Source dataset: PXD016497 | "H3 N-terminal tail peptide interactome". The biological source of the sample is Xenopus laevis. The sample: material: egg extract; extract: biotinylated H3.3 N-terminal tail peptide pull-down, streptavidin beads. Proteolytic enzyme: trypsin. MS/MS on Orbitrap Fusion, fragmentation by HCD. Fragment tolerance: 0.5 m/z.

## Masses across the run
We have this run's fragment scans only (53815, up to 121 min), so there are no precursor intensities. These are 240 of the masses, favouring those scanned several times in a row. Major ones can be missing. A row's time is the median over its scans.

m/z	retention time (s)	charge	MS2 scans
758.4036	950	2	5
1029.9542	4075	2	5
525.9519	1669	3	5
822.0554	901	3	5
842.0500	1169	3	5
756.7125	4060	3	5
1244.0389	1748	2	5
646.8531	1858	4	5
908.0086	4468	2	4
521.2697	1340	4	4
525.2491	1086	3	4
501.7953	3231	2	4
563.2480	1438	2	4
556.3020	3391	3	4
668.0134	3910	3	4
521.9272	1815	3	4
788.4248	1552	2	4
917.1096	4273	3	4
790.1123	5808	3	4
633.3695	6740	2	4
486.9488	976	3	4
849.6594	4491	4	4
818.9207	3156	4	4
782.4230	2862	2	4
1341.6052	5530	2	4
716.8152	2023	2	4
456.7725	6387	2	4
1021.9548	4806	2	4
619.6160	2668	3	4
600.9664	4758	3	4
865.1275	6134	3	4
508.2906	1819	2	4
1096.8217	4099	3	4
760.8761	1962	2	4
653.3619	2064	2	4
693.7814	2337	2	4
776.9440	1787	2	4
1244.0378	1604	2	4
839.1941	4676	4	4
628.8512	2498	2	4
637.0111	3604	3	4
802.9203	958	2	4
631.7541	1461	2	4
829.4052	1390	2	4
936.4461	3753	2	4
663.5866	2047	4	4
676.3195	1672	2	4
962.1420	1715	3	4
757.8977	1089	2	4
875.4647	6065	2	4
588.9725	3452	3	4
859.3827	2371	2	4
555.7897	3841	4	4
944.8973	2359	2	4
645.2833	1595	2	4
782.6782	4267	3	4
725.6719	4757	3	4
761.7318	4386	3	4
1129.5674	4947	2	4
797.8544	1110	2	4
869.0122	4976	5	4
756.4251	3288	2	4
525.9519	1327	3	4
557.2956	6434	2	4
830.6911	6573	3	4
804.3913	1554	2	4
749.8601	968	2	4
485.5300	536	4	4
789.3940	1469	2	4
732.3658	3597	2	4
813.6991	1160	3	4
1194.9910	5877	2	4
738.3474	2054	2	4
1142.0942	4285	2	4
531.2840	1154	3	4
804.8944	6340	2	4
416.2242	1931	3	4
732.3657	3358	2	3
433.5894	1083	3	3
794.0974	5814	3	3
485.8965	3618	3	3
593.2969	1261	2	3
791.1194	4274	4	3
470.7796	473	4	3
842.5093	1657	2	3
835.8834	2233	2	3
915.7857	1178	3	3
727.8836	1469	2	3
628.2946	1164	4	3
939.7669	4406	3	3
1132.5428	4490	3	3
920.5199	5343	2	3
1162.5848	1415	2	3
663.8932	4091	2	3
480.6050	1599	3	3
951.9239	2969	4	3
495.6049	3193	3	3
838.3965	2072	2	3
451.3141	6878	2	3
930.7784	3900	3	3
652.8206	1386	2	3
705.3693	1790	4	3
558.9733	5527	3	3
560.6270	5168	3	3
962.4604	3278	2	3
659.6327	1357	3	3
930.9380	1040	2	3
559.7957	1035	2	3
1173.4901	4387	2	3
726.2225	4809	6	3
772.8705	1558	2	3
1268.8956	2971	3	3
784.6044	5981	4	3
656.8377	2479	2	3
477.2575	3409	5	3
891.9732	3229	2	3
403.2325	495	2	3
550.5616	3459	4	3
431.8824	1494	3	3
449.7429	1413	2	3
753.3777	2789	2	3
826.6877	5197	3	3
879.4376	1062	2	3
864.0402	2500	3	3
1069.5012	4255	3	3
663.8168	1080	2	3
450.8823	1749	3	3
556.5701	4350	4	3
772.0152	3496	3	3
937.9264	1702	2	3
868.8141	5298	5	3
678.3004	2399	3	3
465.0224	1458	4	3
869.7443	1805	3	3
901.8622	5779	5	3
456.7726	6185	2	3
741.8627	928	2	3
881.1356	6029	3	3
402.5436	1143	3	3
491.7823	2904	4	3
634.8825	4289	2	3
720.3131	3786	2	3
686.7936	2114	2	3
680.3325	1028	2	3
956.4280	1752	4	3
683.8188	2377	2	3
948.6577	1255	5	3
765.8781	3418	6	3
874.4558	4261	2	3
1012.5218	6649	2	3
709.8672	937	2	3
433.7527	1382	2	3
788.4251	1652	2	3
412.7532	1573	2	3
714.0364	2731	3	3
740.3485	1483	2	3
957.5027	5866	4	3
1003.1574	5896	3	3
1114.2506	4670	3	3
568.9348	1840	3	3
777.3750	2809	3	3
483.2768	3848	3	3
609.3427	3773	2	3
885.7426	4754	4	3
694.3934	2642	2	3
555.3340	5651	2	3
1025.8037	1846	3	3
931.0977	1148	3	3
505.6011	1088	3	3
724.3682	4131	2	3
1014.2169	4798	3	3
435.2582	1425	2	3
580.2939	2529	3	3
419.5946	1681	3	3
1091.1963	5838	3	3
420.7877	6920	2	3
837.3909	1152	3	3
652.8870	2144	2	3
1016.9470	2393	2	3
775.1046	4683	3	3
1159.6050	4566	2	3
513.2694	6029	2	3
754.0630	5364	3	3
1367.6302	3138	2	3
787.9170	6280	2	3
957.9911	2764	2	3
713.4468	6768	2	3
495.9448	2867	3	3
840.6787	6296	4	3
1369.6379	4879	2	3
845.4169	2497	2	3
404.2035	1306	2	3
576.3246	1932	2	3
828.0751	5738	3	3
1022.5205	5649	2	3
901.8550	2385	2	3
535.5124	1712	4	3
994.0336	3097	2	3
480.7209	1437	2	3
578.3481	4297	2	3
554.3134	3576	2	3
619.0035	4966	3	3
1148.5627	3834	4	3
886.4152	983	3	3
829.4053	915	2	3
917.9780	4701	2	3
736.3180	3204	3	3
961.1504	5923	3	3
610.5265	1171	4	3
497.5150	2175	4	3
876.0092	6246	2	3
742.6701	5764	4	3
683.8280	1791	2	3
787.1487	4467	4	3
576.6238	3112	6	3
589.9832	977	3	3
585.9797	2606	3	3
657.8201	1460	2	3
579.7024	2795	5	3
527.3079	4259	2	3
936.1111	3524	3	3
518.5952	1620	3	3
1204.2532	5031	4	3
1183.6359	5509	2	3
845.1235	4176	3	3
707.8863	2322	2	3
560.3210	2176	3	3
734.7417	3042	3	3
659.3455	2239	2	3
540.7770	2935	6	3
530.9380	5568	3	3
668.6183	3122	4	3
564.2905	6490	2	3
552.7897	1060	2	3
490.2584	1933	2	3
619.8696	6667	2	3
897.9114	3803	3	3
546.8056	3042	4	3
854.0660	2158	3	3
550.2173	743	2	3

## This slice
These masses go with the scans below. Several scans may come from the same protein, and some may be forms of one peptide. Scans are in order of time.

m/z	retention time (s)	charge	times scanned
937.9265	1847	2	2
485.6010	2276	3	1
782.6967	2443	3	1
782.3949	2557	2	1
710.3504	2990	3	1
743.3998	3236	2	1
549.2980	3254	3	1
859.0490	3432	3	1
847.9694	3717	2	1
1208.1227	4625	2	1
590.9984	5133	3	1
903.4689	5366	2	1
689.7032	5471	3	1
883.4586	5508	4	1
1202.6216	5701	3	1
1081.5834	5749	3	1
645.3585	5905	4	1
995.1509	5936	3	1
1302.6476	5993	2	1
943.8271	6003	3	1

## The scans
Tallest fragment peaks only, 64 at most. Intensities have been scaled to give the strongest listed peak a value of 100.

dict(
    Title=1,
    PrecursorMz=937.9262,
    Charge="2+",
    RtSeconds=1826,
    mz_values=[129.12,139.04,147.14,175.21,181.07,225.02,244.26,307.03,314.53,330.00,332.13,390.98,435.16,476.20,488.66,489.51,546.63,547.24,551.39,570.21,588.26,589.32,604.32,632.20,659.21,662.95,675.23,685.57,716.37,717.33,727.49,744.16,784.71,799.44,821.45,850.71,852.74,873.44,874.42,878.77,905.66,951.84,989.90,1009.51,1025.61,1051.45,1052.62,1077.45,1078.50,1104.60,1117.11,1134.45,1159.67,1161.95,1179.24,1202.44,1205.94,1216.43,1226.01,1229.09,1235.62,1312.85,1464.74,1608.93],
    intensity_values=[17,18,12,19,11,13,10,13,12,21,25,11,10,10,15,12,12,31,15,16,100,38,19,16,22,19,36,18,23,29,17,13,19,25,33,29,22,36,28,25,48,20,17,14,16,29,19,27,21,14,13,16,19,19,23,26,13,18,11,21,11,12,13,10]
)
Peptide call: unassigned

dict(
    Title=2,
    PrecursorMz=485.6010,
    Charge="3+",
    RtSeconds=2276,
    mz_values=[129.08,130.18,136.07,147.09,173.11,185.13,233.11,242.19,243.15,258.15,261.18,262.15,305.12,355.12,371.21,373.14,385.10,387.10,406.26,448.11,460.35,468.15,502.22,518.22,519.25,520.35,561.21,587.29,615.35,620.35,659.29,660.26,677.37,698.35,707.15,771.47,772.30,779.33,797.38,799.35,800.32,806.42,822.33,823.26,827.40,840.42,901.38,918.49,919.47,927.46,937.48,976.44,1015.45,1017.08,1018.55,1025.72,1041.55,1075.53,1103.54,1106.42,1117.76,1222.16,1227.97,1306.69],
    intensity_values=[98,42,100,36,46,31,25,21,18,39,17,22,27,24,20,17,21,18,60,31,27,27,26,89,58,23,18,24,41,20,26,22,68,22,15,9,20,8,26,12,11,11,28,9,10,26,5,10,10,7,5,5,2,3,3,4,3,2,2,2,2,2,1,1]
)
Peptide call: KEFLPYGTITSAK (confidence 0.99)
Peaks accounted for:
y1 +K	147.09
y3 +SA	305.12
y4 +T	406.26
y5 +I	519.25
y6 +T	620.35
y7 +G	677.37
y8 +Y	840.42
y9 +P	937.48
b2 +KE	258.15
b4 +FL	518.22
b5 +P	615.35
y1-H2O	129.08
y5-NH3	502.22
b3-H2O	387.10
b8-H2O	918.49
a5	587.29
Imm-Y	136.07
y5 M+1	520.35

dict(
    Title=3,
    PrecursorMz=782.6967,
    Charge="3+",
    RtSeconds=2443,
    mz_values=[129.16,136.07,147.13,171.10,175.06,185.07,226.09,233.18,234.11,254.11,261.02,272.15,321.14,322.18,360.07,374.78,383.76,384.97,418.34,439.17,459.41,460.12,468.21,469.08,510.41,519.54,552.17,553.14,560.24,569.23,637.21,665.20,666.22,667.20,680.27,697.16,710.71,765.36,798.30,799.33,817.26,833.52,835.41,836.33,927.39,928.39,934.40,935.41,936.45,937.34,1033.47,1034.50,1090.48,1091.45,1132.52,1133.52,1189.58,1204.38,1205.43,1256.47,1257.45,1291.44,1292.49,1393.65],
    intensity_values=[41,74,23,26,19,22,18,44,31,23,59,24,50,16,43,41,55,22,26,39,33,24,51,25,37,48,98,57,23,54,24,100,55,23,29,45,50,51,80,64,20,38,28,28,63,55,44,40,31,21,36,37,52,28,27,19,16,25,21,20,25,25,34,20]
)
Peptide call: HGDEIITSTTSNYETQTFSSK (confidence 0.99)
Peaks accounted for:
y1 +K	147.13
y2 +S	234.11
y3 +S	321.14
y4 +F	468.21
y5 +T	569.23
y7 +TQ	798.30
y8 +E	927.39
y9 +Y	1090.48
y10 +N	1204.38
y11 +S	1291.44
b4	439.17
b5 +I	552.17
b6 +I	665.20
b7^2 +T	383.76
b12	1256.47
b13^2 +Y	710.71
y6-NH3	680.27
b8-H2O	835.41
b8-NH3	836.33
b8-H2O^2	418.34
y11-H2O^2 or a6	637.21
y6 or y12^2	697.16
Imm-Y	136.07
b6 M+1	666.22
y9 M+1	1091.45
y10 M+1	1205.43

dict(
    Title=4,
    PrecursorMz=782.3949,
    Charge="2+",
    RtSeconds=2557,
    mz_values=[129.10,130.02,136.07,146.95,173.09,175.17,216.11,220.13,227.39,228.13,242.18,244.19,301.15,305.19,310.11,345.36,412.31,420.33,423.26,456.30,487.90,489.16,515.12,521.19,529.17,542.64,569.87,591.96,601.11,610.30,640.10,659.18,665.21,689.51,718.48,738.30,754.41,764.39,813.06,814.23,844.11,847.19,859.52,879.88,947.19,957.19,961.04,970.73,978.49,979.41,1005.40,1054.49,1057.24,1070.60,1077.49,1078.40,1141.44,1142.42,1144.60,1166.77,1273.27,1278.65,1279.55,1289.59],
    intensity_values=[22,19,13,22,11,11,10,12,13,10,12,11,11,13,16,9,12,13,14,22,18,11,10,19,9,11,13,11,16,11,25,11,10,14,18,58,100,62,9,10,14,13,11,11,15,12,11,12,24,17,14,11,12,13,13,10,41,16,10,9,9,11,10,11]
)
Peptide call: VSVHYTGWLTDGTK (confidence 0.99)
Peaks accounted for:
y1 +K	146.95
y3 +GT	305.19
y4 +D	420.33
y5 +T	521.19
y9	978.49
y10 +Y	1141.44
y11 +H	1278.65
y12^2 +V	689.51
b4	423.26
b10	1144.60
y1-H2O	129.10
Imm-Y	136.07
y9 M+1	979.41
y10 M+1	1142.42
y11 M+1	1279.55

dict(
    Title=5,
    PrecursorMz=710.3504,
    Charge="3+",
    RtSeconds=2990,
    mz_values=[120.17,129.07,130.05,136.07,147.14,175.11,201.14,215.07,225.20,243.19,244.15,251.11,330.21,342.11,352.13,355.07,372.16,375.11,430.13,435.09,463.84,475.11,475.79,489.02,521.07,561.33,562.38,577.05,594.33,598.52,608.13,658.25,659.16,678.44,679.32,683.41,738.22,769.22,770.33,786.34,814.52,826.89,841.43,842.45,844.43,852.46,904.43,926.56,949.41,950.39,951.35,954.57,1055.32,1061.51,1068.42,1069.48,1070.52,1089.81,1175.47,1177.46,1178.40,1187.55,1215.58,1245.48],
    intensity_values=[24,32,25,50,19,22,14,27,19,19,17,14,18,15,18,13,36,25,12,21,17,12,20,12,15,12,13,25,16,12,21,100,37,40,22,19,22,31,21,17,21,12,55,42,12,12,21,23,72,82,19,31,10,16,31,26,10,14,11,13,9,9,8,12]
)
Peptide call: RSLSYAYINFQQPADAER (confidence 0.99)
Peaks accounted for:
y1 +R	175.11
y3 +AE	375.11
y5 +AD	561.33
y6 +P	658.25
y7 +Q	786.34
y9 +FQ	1061.51
y10 +N	1175.47
b6	678.44
b7 +Y	841.43
b8 +I	954.57
b9 +N	1068.42
b10 +F	1215.58
b16-H2O^2	904.43
a1	129.07
Imm-F	120.17
Imm-Y	136.07
y6 M+1	659.16
b6 M+1	679.32
b9 M+1	1069.48

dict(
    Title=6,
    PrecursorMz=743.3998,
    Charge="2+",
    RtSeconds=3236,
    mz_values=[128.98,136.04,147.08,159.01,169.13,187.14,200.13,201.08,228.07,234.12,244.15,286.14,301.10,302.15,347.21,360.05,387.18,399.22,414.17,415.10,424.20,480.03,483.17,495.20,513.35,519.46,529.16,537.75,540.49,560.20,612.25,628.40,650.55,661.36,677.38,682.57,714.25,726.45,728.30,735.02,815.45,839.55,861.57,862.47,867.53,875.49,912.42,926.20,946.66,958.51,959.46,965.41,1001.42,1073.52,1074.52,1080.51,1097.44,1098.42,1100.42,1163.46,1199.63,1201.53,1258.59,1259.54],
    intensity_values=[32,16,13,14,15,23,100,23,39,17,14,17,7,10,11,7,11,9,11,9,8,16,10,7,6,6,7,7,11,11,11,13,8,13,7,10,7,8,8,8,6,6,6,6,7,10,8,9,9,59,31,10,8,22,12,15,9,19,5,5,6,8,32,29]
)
Peptide call: NIGQDPSLTNVLSK (confidence 0.99)
Peaks accounted for:
y1 +K	147.08
y2 +S	234.12
y3 +L	347.21
y5 +NV	560.20
y6 +T	661.36
y8 +SL	861.57
y9 +P	958.51
y9^2	480.03
y10 +D	1073.52
y10^2	537.75
y11 +Q	1201.53
y12 +G	1258.59
b2 +NI	228.07
y1-H2O	128.98
y13-H2O^2	677.38
a2	200.13
y9 M+1	959.46
y10 M+1	1074.52
y12 M+1	1259.54

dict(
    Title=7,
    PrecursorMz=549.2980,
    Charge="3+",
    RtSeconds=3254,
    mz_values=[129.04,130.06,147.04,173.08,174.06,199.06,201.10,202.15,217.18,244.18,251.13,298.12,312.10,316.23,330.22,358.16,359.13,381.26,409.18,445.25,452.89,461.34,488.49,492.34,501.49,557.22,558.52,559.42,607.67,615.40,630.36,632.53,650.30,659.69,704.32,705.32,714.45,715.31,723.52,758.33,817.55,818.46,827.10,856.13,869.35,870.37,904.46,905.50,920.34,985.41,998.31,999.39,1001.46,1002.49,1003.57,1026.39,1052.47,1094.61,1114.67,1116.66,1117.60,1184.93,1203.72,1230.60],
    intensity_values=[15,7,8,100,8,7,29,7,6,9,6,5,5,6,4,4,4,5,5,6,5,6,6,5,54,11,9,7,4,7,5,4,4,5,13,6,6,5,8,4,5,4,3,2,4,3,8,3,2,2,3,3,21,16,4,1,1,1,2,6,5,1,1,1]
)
Peptide call: SLESLDPSLFAKNPK (confidence 0.99)
Peaks accounted for:
y1 +K	147.04
y2 +P	244.18
y3 +N	358.16
y5 +AK	557.22
y6 +F	704.32
y7 +L	817.55
y7^2	409.18
y8 +S	904.46
y8^2	452.89
y9 +P	1001.46
y9^2	501.49
y10 +D	1116.66
y10^2	558.52
y11^2 +L	615.40
y13^2 +ES	723.52
b2 +SL	201.10
b3 +E	330.22
y1-H2O	129.04
b3-H2O	312.10
a2	173.08
y6 M+1	705.32
y8 M+1	905.50
y9 M+1	1002.49
y10 M+1	1117.60

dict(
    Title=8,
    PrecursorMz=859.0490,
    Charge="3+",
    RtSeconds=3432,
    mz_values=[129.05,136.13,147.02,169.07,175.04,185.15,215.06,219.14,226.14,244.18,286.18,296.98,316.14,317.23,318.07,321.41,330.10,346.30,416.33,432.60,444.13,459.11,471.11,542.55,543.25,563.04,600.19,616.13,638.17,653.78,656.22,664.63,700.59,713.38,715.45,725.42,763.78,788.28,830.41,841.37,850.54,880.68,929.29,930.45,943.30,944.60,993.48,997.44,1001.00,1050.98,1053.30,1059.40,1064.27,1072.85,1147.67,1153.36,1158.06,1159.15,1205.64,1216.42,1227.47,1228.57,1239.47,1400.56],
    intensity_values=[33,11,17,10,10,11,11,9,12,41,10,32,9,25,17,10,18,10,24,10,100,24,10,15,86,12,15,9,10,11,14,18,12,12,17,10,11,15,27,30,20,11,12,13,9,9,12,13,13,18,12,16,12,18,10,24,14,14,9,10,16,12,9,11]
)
Peptide call: [Acetyl]-TADEMKPEGPEHFTMDGSDITPK (confidence 0.99)
Peaks accounted for:
y1 +K	147.02
y2 +P	244.18
y17^2	929.29
y22^2	1216.42
b2 +[Acetyl]-TA	215.06
b3 +D	330.10
b4 +E	459.11
b11	1227.47
y1-H2O	129.05
y2-H2O	226.14
b19^2 or y19^2	1059.40
b11 M+1	1228.57

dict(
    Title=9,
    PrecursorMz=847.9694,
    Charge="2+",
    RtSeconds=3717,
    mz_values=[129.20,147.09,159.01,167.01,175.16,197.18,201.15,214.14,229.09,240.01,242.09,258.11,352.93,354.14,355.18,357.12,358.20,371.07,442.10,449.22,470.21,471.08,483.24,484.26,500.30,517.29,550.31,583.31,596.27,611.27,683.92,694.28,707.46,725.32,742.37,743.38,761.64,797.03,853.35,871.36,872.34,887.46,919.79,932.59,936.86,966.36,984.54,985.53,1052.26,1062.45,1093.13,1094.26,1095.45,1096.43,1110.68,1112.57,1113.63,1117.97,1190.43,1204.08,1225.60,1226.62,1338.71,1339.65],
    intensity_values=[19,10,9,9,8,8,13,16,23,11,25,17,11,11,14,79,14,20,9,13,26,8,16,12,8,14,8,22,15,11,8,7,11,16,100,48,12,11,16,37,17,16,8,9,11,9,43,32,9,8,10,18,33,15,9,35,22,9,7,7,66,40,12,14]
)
Peptide call: VEQILQLEPQQELK (confidence 0.99)
Peaks accounted for:
y1 +K	147.09
y4 +QEL	517.29
y6 +PQ	742.37
y7 +E	871.36
y8 +L	984.54
y9 +Q	1112.57
y10 +L	1225.60
y11 +I	1338.71
b2 +VE	229.09
b3 +Q	357.12
b4 +I	470.21
b5 +L	583.31
y2-H2O	242.09
y4-NH3	500.30
y6-NH3	725.32
b6-NH3	694.28
a2	201.15
b3 M+1	358.20
b4 M+1	471.08
y6 M+1	743.38
y7 M+1	872.34
y8 M+1	985.53
y9 M+1	1113.63
y10 M+1	1226.62

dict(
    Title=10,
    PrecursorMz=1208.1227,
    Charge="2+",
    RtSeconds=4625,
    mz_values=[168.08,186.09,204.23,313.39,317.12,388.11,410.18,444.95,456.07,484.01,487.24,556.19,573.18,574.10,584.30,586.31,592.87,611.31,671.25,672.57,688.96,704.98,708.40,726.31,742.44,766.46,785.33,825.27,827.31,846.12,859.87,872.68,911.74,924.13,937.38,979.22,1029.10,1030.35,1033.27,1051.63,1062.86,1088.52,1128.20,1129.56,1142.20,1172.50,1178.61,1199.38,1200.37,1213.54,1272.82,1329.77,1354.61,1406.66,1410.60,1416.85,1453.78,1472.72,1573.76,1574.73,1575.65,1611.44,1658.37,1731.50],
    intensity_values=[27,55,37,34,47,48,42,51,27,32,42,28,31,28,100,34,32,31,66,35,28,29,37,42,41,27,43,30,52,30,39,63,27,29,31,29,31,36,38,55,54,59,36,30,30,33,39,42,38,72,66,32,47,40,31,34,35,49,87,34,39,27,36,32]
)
Peptide call: ANMQQLGVTGAMAQTELSPVQIK (confidence 0.99)
Peaks accounted for:
y3 +QIK	388.11
y4 +V	487.24
y5 +P	584.30
y6 +S	671.25
y11	1213.54
y13^2 +AM	708.40
y14 +G	1472.72
y15 +T	1573.76
y22^2	1172.50
b2 +AN	186.09
b3 +M	317.12
b4 +Q	444.95
b5 +Q	573.18
y7-H2O	766.46
b2-H2O	168.08
b5-NH3	556.19
b7-NH3	726.31
b8-NH3	825.27
parent-H2O^2	1199.38
y15 M+1	1574.73

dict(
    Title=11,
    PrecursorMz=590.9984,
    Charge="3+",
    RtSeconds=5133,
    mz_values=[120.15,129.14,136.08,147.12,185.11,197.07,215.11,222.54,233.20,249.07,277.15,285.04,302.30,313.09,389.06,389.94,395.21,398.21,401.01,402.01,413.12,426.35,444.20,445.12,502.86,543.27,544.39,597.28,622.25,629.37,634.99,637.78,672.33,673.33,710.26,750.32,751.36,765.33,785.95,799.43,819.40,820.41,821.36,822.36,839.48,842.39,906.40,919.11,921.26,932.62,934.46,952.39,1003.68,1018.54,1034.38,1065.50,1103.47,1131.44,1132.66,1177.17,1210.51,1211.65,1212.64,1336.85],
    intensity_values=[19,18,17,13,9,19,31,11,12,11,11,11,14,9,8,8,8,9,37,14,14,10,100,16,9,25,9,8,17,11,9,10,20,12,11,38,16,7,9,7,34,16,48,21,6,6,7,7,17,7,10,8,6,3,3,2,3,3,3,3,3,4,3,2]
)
Peptide call: ELLFHQALFEVPSLK (confidence 0.99)
Peaks accounted for:
y1 +K	147.12
y4 +PSL	444.20
y4^2	222.54
y5 +V	543.27
y6 +E	672.33
y7 +F	819.40
y8 +L	932.62
y9 +A	1003.68
y10 +Q	1131.44
y11^2 +H	634.99
y13^2 +LF	765.33
y14^2 +L	821.36
b7	839.48
b8 +L	952.39
y1-H2O	129.14
b5-H2O	622.25
b6-H2O	750.32
b8-H2O	934.46
b10-H2O	1210.51
b10-NH3	1211.65
a2	215.11
Imm-F	120.15
y4 M+1	445.12
y5 M+1	544.39
y7 M+1	820.41
b10-NH3 M+1	1212.64

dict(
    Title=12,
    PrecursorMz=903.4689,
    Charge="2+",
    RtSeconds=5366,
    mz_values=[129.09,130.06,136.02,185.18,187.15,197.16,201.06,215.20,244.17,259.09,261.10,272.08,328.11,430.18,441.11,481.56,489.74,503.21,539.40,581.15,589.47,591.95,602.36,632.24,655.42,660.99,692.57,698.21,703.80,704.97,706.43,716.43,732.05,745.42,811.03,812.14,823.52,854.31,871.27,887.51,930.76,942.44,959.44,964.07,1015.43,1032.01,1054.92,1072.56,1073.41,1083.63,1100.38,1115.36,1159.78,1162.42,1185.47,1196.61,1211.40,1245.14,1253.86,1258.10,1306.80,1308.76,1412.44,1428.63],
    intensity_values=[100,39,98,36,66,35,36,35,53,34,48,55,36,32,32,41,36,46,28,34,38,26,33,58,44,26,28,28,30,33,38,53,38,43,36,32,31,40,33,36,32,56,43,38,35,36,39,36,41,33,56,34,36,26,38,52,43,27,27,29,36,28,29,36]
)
Peptide call: LTYDQINNVIEELNK (confidence 0.99)
Peaks accounted for:
y2 +NK	261.10
y4 +EL	503.21
y5 +E	632.24
y6 +I	745.42
y9 +NNV	1072.56
y10 +I	1185.47
y12 +DQ	1428.63
b2 +LT	215.20
a2	187.15
Imm-Y	136.02

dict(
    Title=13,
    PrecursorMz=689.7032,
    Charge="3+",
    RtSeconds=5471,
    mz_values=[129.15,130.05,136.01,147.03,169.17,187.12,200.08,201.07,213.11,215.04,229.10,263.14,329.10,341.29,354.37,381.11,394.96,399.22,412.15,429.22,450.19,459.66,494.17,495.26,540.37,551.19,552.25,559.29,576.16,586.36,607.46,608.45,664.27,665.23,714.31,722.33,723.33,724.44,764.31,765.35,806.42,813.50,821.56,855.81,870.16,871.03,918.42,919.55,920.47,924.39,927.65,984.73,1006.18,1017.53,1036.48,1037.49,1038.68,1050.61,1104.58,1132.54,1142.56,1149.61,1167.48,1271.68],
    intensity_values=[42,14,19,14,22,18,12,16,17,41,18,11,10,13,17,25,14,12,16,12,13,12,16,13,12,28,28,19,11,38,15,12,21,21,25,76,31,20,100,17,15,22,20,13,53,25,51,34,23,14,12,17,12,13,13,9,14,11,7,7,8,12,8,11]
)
Peptide call: VDNPDPERLIPVPMISFK (confidence 0.99)
Peaks accounted for:
y1 +K	147.03
y3 +SF	381.11
y4 +I	494.17
y6 +PM	722.33
y8 +PV	918.42
y8^2	459.66
y13^2	764.31
y14^2 +D	821.56
y15^2 +P	870.16
y17^2 +DN	984.73
b2 +VD	215.04
b3 +N	329.10
b9	1036.48
b10 +I	1149.61
y1-H2O	129.15
b10-NH3	1132.54
b12-H2O^2	664.27
a2	187.12
y6 M+1	723.33
y8 M+1	919.55
b9 M+1	1037.49

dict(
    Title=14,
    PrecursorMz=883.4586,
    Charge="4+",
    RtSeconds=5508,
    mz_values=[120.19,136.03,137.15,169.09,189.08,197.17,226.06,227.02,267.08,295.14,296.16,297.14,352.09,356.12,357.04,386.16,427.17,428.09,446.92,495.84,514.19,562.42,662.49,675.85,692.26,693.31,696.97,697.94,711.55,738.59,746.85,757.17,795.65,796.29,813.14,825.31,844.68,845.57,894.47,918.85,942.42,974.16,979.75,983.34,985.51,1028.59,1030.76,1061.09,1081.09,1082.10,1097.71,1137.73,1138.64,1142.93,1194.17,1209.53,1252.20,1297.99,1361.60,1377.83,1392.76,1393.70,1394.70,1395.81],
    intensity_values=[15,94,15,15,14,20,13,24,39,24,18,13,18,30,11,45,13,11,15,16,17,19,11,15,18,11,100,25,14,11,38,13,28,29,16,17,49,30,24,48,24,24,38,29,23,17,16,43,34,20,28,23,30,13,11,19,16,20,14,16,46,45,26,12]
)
Peptide call: MGYPEEAPYDAIHVGAAAPVVPQALIDQLKPGGR (confidence 0.90)
Peaks accounted for:
y4	386.16
y5 +K	514.19
y9	983.34
y13	1392.76
y13^2	696.97
y14^2 +V	746.85
y16^2 +PV	844.68
y20^2	979.75
y22^2 +HV	1097.71
y27^3	918.85
y29^3 +EA	985.51
b2 +MG	189.08
b3 +Y	352.09
Imm-Y	136.03
y13 M+1	1393.70

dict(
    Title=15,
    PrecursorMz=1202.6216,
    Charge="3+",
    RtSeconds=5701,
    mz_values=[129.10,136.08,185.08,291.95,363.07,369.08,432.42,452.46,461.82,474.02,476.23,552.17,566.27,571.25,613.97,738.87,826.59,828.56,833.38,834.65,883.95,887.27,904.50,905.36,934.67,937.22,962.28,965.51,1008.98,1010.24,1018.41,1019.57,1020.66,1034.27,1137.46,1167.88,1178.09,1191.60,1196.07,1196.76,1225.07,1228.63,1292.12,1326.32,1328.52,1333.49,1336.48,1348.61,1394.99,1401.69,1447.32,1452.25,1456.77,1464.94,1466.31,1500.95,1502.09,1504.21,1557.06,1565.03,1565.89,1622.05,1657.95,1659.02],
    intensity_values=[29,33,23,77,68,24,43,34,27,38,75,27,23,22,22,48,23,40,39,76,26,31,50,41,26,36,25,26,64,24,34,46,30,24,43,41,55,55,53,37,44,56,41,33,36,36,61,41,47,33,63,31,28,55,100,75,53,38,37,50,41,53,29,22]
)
Peptide call: SGFAIQAEEEQLRVQLDTIQSELNAPTQFKGR at M+2 (confidence 0.85) or something unlisted (confidence 0.15)
Peaks accounted for:
y6^2	369.08
y7 +P	833.38
y8 +A	904.50
y9 +N	1018.41
y10^2 +L	566.27
y23^2	1336.48
y26^2 +AEE	1500.95
y27^2 +Q	1565.03
b3 +SGF	291.95
b4 +A	363.07
b5 +I	476.23
b18^2	1008.98
parent-H2O^3	1196.07

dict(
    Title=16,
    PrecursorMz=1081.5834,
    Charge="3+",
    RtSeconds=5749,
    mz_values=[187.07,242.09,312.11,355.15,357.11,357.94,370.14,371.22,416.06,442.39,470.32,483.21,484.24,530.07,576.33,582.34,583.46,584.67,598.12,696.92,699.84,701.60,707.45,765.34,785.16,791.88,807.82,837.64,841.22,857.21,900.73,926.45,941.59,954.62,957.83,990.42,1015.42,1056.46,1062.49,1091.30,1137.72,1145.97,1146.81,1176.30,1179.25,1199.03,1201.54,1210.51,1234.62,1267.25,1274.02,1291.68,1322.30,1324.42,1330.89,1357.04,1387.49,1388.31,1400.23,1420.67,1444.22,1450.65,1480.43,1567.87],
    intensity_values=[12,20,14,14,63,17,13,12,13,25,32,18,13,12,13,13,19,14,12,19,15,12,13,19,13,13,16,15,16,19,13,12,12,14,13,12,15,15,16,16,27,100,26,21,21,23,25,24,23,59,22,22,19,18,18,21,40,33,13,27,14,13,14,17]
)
Relative to scan 9, the neutral mass is about 1547.80 Da heavier. Recurring here: scan 9's b3, b4 and b5.
Peptide call: VEQILQLEPQQELKFQGPFTDVVTTNLK (confidence 0.90)
Peaks accounted for:
y5	576.33
y9	990.42
y10 +F	1137.72
y11 +P	1234.62
y12 +G	1291.68
y20^2	1145.97
y21^2 +E	1210.51
y23^2 +QL	1330.89
y24^2 +L	1387.49
y25^2 +I	1444.22
b3 +VEQ	357.11
b4 +I	470.32
b5 +L	583.46
b3 M+1	357.94

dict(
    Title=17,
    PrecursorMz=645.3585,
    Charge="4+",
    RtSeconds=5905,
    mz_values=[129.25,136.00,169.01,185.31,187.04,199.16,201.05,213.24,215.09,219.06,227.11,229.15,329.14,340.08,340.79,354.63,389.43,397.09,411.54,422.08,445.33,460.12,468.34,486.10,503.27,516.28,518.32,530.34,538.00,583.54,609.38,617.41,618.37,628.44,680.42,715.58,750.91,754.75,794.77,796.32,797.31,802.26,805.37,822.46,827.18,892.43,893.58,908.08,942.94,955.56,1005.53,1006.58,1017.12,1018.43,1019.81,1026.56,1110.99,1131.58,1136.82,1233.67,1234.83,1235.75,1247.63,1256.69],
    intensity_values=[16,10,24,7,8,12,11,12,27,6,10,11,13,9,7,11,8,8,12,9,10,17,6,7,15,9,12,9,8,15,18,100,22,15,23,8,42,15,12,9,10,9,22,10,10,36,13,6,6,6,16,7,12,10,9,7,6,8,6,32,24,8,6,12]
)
Against scan 13, the neutral mass is about 511.32 Da heavier. Shared peaks include scan 13's b2 and b3. Shifted by that mass, divided by the ion's charge: scan 13's y3 to 892.43 (y7 here), y4 to 1005.53 (y8 here), y6 to 1233.67 (y10 here), y8^2 to 715.58 (y12^2 here), y13^2 to 1019.81 (y17^2 here).
Peptide call: VDNPDPERLIPVPMISFKELLR (confidence 0.99)
Peaks accounted for:
y4	530.34
y6 +FK	805.37
y7 +S	892.43
y8 +I	1005.53
y8^2	503.27
y10 +PM	1233.67
y10^2	617.41
y12^2 +PV	715.58
y17^2	1019.81
y19^3 +PD	750.91
y21^3 +DN	827.18
b2 +VD	215.09
b3 +N	329.14
b21^3	802.26
b9-H2O	1018.43
b10-H2O	1131.58
a2	187.04
y7 M+1	893.58
y8 M+1	1006.58
y10 M+1	1234.83

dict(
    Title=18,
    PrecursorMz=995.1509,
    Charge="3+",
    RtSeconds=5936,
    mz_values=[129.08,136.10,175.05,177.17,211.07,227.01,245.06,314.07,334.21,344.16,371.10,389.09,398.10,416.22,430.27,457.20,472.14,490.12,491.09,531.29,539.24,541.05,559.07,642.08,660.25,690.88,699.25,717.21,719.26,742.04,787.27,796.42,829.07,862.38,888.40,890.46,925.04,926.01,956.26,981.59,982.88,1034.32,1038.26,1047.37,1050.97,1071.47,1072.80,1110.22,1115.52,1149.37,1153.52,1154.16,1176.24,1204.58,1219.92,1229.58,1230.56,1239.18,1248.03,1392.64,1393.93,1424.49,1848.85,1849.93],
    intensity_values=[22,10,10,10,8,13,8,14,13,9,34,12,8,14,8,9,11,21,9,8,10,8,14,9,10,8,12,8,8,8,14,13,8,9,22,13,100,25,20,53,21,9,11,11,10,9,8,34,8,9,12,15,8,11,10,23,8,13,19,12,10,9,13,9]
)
Peptide call: [Acetyl]-SDSGTSTSGSLLPMDLYNQVTAQGDKIR (confidence 0.99)
Peaks accounted for:
y1 +R	175.05
y3 +KI	416.22
y4 +D	531.29
y8	888.40
y10 +QV	1115.52
y11 +N	1229.58
y12 +Y	1392.64
y14^3 +DL	541.05
y16 +PM	1848.85
y16^2	925.04
y17^2 +L	981.59
y18^2 +L	1038.26
y20^2 +GS	1110.22
y21^2 +S	1153.52
y23^2 +ST	1248.03
b2 +[Acetyl]-SD	245.06
b4 +SG	389.09
b5 +T	490.12
b16^2	796.42
b2-H2O	227.01
b3-H2O	314.07
b4-H2O	371.10
b5-H2O	472.14
b6-H2O	559.07
b7-H2O	660.25
y7 or b16-H2O^2	787.27
y22^2 or a13	1204.58
Imm-Y	136.10
b5 M+1	491.09
y11 M+1	1230.56
y16 M+1	1849.93

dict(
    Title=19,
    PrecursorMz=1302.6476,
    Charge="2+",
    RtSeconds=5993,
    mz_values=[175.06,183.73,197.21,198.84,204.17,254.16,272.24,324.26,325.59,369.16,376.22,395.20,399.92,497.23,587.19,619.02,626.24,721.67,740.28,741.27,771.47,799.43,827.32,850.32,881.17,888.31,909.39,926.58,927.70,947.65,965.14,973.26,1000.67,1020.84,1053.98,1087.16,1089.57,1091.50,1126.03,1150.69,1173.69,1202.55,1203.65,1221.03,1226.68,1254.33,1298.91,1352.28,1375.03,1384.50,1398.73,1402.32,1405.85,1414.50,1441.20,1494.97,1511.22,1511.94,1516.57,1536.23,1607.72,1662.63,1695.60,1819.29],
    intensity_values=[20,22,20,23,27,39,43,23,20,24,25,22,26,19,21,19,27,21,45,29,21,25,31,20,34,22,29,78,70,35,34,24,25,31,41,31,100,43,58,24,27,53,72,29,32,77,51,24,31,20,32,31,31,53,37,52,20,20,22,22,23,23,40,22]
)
Peptide call: ASILNSPLISNYQLYWNSYNSR at M+1 (confidence 0.65) or ASILN[Deamidated]SPLISNYQLYWNSYNSR (confidence 0.20) or something unlisted (confidence 0.15)
Deamidation and a 13C precursor both add about 1 Da.
Peaks accounted for (first sequence):
y1 +R	175.06
y3 +NS	376.22
y5 +SY	626.24
y6 +N	740.28
y7 +W	926.58
y8 +Y	1089.57
y9 +L	1202.55
y12 +NYQ	1607.72
b3 +ASI	272.24
y16-H2O^2	1000.67
b3-H2O	254.16
y7-NH3 or b9	909.39

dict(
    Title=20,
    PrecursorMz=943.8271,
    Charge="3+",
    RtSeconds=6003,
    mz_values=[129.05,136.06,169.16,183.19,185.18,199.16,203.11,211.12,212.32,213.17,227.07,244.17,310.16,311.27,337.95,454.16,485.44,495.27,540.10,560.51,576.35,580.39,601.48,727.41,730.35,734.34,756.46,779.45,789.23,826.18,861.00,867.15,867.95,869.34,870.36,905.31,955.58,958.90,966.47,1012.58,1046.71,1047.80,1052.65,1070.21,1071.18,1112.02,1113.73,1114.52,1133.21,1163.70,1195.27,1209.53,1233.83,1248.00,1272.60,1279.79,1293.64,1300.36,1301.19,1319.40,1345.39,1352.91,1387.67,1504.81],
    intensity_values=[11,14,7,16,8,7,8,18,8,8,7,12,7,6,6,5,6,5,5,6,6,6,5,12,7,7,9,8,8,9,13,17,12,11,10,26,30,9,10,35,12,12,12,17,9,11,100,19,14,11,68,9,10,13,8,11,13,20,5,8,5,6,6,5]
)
Peptide call: ETPLYSDNTANGIALLWAPRPFNLR (confidence 0.90)
Peaks accounted for:
y12^2	727.41
y12^3	485.44
y15^2 +NGI	869.34
y16^2 +A	905.31
y17^2 +T	955.58
y18^2 +N	1012.58
y19^2 +D	1070.21
y20^2 +S	1113.73
y21^2 +Y	1195.27
y23^2 +PL	1300.36
y23^3	867.15
b18^2	966.47
b2-H2O	213.17
b3-H2O	310.16
b24-H2O^2	1319.40
a2	203.11
a5	576.35
Imm-Y	136.06

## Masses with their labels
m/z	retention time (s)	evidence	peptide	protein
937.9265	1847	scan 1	not assigned	-
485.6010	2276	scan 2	KEFLPYGTITSAK	epabp-a
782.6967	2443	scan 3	HGDEIITSTTSNYETQTFSSK	prpf8.S
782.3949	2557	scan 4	VSVHYTGWLTDGTK	fkbp4.S
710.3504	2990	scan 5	RSLSYAYINFQQPADAER	epabp-a
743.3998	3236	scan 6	NIGQDPSLTNVLSK	SKA complex subunit 1 (A0A974I631)
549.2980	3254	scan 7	SLESLDPSLFAKNPK	sf3a3.S
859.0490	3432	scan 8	[Acetyl]-TADEMKPEGPEHFTMDGSDITPK	fkbp4.S
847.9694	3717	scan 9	VEQILQLEPQQELK	MSP domain-containing protein (A0A974BT28)
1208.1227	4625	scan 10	ANMQQLGVTGAMAQTELSPVQIK	nup54.S
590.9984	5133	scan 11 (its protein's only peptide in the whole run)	ELLFHQALFEVPSLK	nrbp1.L (rests on one peptide)
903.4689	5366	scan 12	LTYDQINNVIEELNK	SKA complex subunit 1 (A0A974I631)
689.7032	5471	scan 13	VDNPDPERLIPVPMISFK	a variant or close relative of nup54.S
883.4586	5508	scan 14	MGYPEEAPYDAIHVGAAAPVVPQALIDQLKPGGR	Protein-L-isoaspartate O-methyltransferase (A0A974HJA7)
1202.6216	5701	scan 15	SGFAIQAEEEQLRVQLDTIQSELNAPTQFKGR at M+2	nup54.S
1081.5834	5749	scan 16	VEQILQLEPQQELKFQGPFTDVVTTNLK	MSP domain-containing protein (A0A974BT28)
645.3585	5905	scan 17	VDNPDPERLIPVPMISFKELLR	a variant or close relative of nup54.S
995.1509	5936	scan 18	[Acetyl]-SDSGTSTSGSLLPMDLYNQVTAQGDKIR	Tryptophan--tRNA ligase, cytoplasmic (Q32N79)
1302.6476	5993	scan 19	ASILNSPLISNYQLYWNSYNSR at M+1 (uncertain)	a variant or close relative of ndrg2
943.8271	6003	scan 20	ETPLYSDNTANGIALLWAPRPFNLR	prpf8.S

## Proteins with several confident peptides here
- Scans 2 and 5: 2 peptides of Embryonic polyadenylate-binding protein A (epabp-a, Q98SP8). These scans cover residues 50-67 and 312-324 of its 629 residues.
- Scans 3 and 20: 2 peptides of Pre-mRNA-processing-splicing factor 8 (prpf8.S, Q7ZX28). These scans cover residues 390-414 and 2050-2070 of its 2335 residues.
- Scans 4 and 8: 2 peptides of peptidylprolyl isomerase (fkbp4.S, Q6NUB8). These scans cover residues 2-24 and 49-62 of its 447 residues.
- Scans 6 and 12: 2 peptides of SKA complex subunit 1 (XELAEV_18008445mg, A0A974I631). These scans cover residues 32-45 and 157-171 of its 303 residues.
- Scans 9 and 16: 2 peptides of MSP domain-containing protein (XELAEV_18046282mg, A0A974BT28). These scans cover residues 50-77 of its 289 residues.
- Scans 10, 13, 15 and 17: 4 peptides of 54 kDa nucleoporin (nup54.S, A0A8J1LKZ2) or of its close relatives.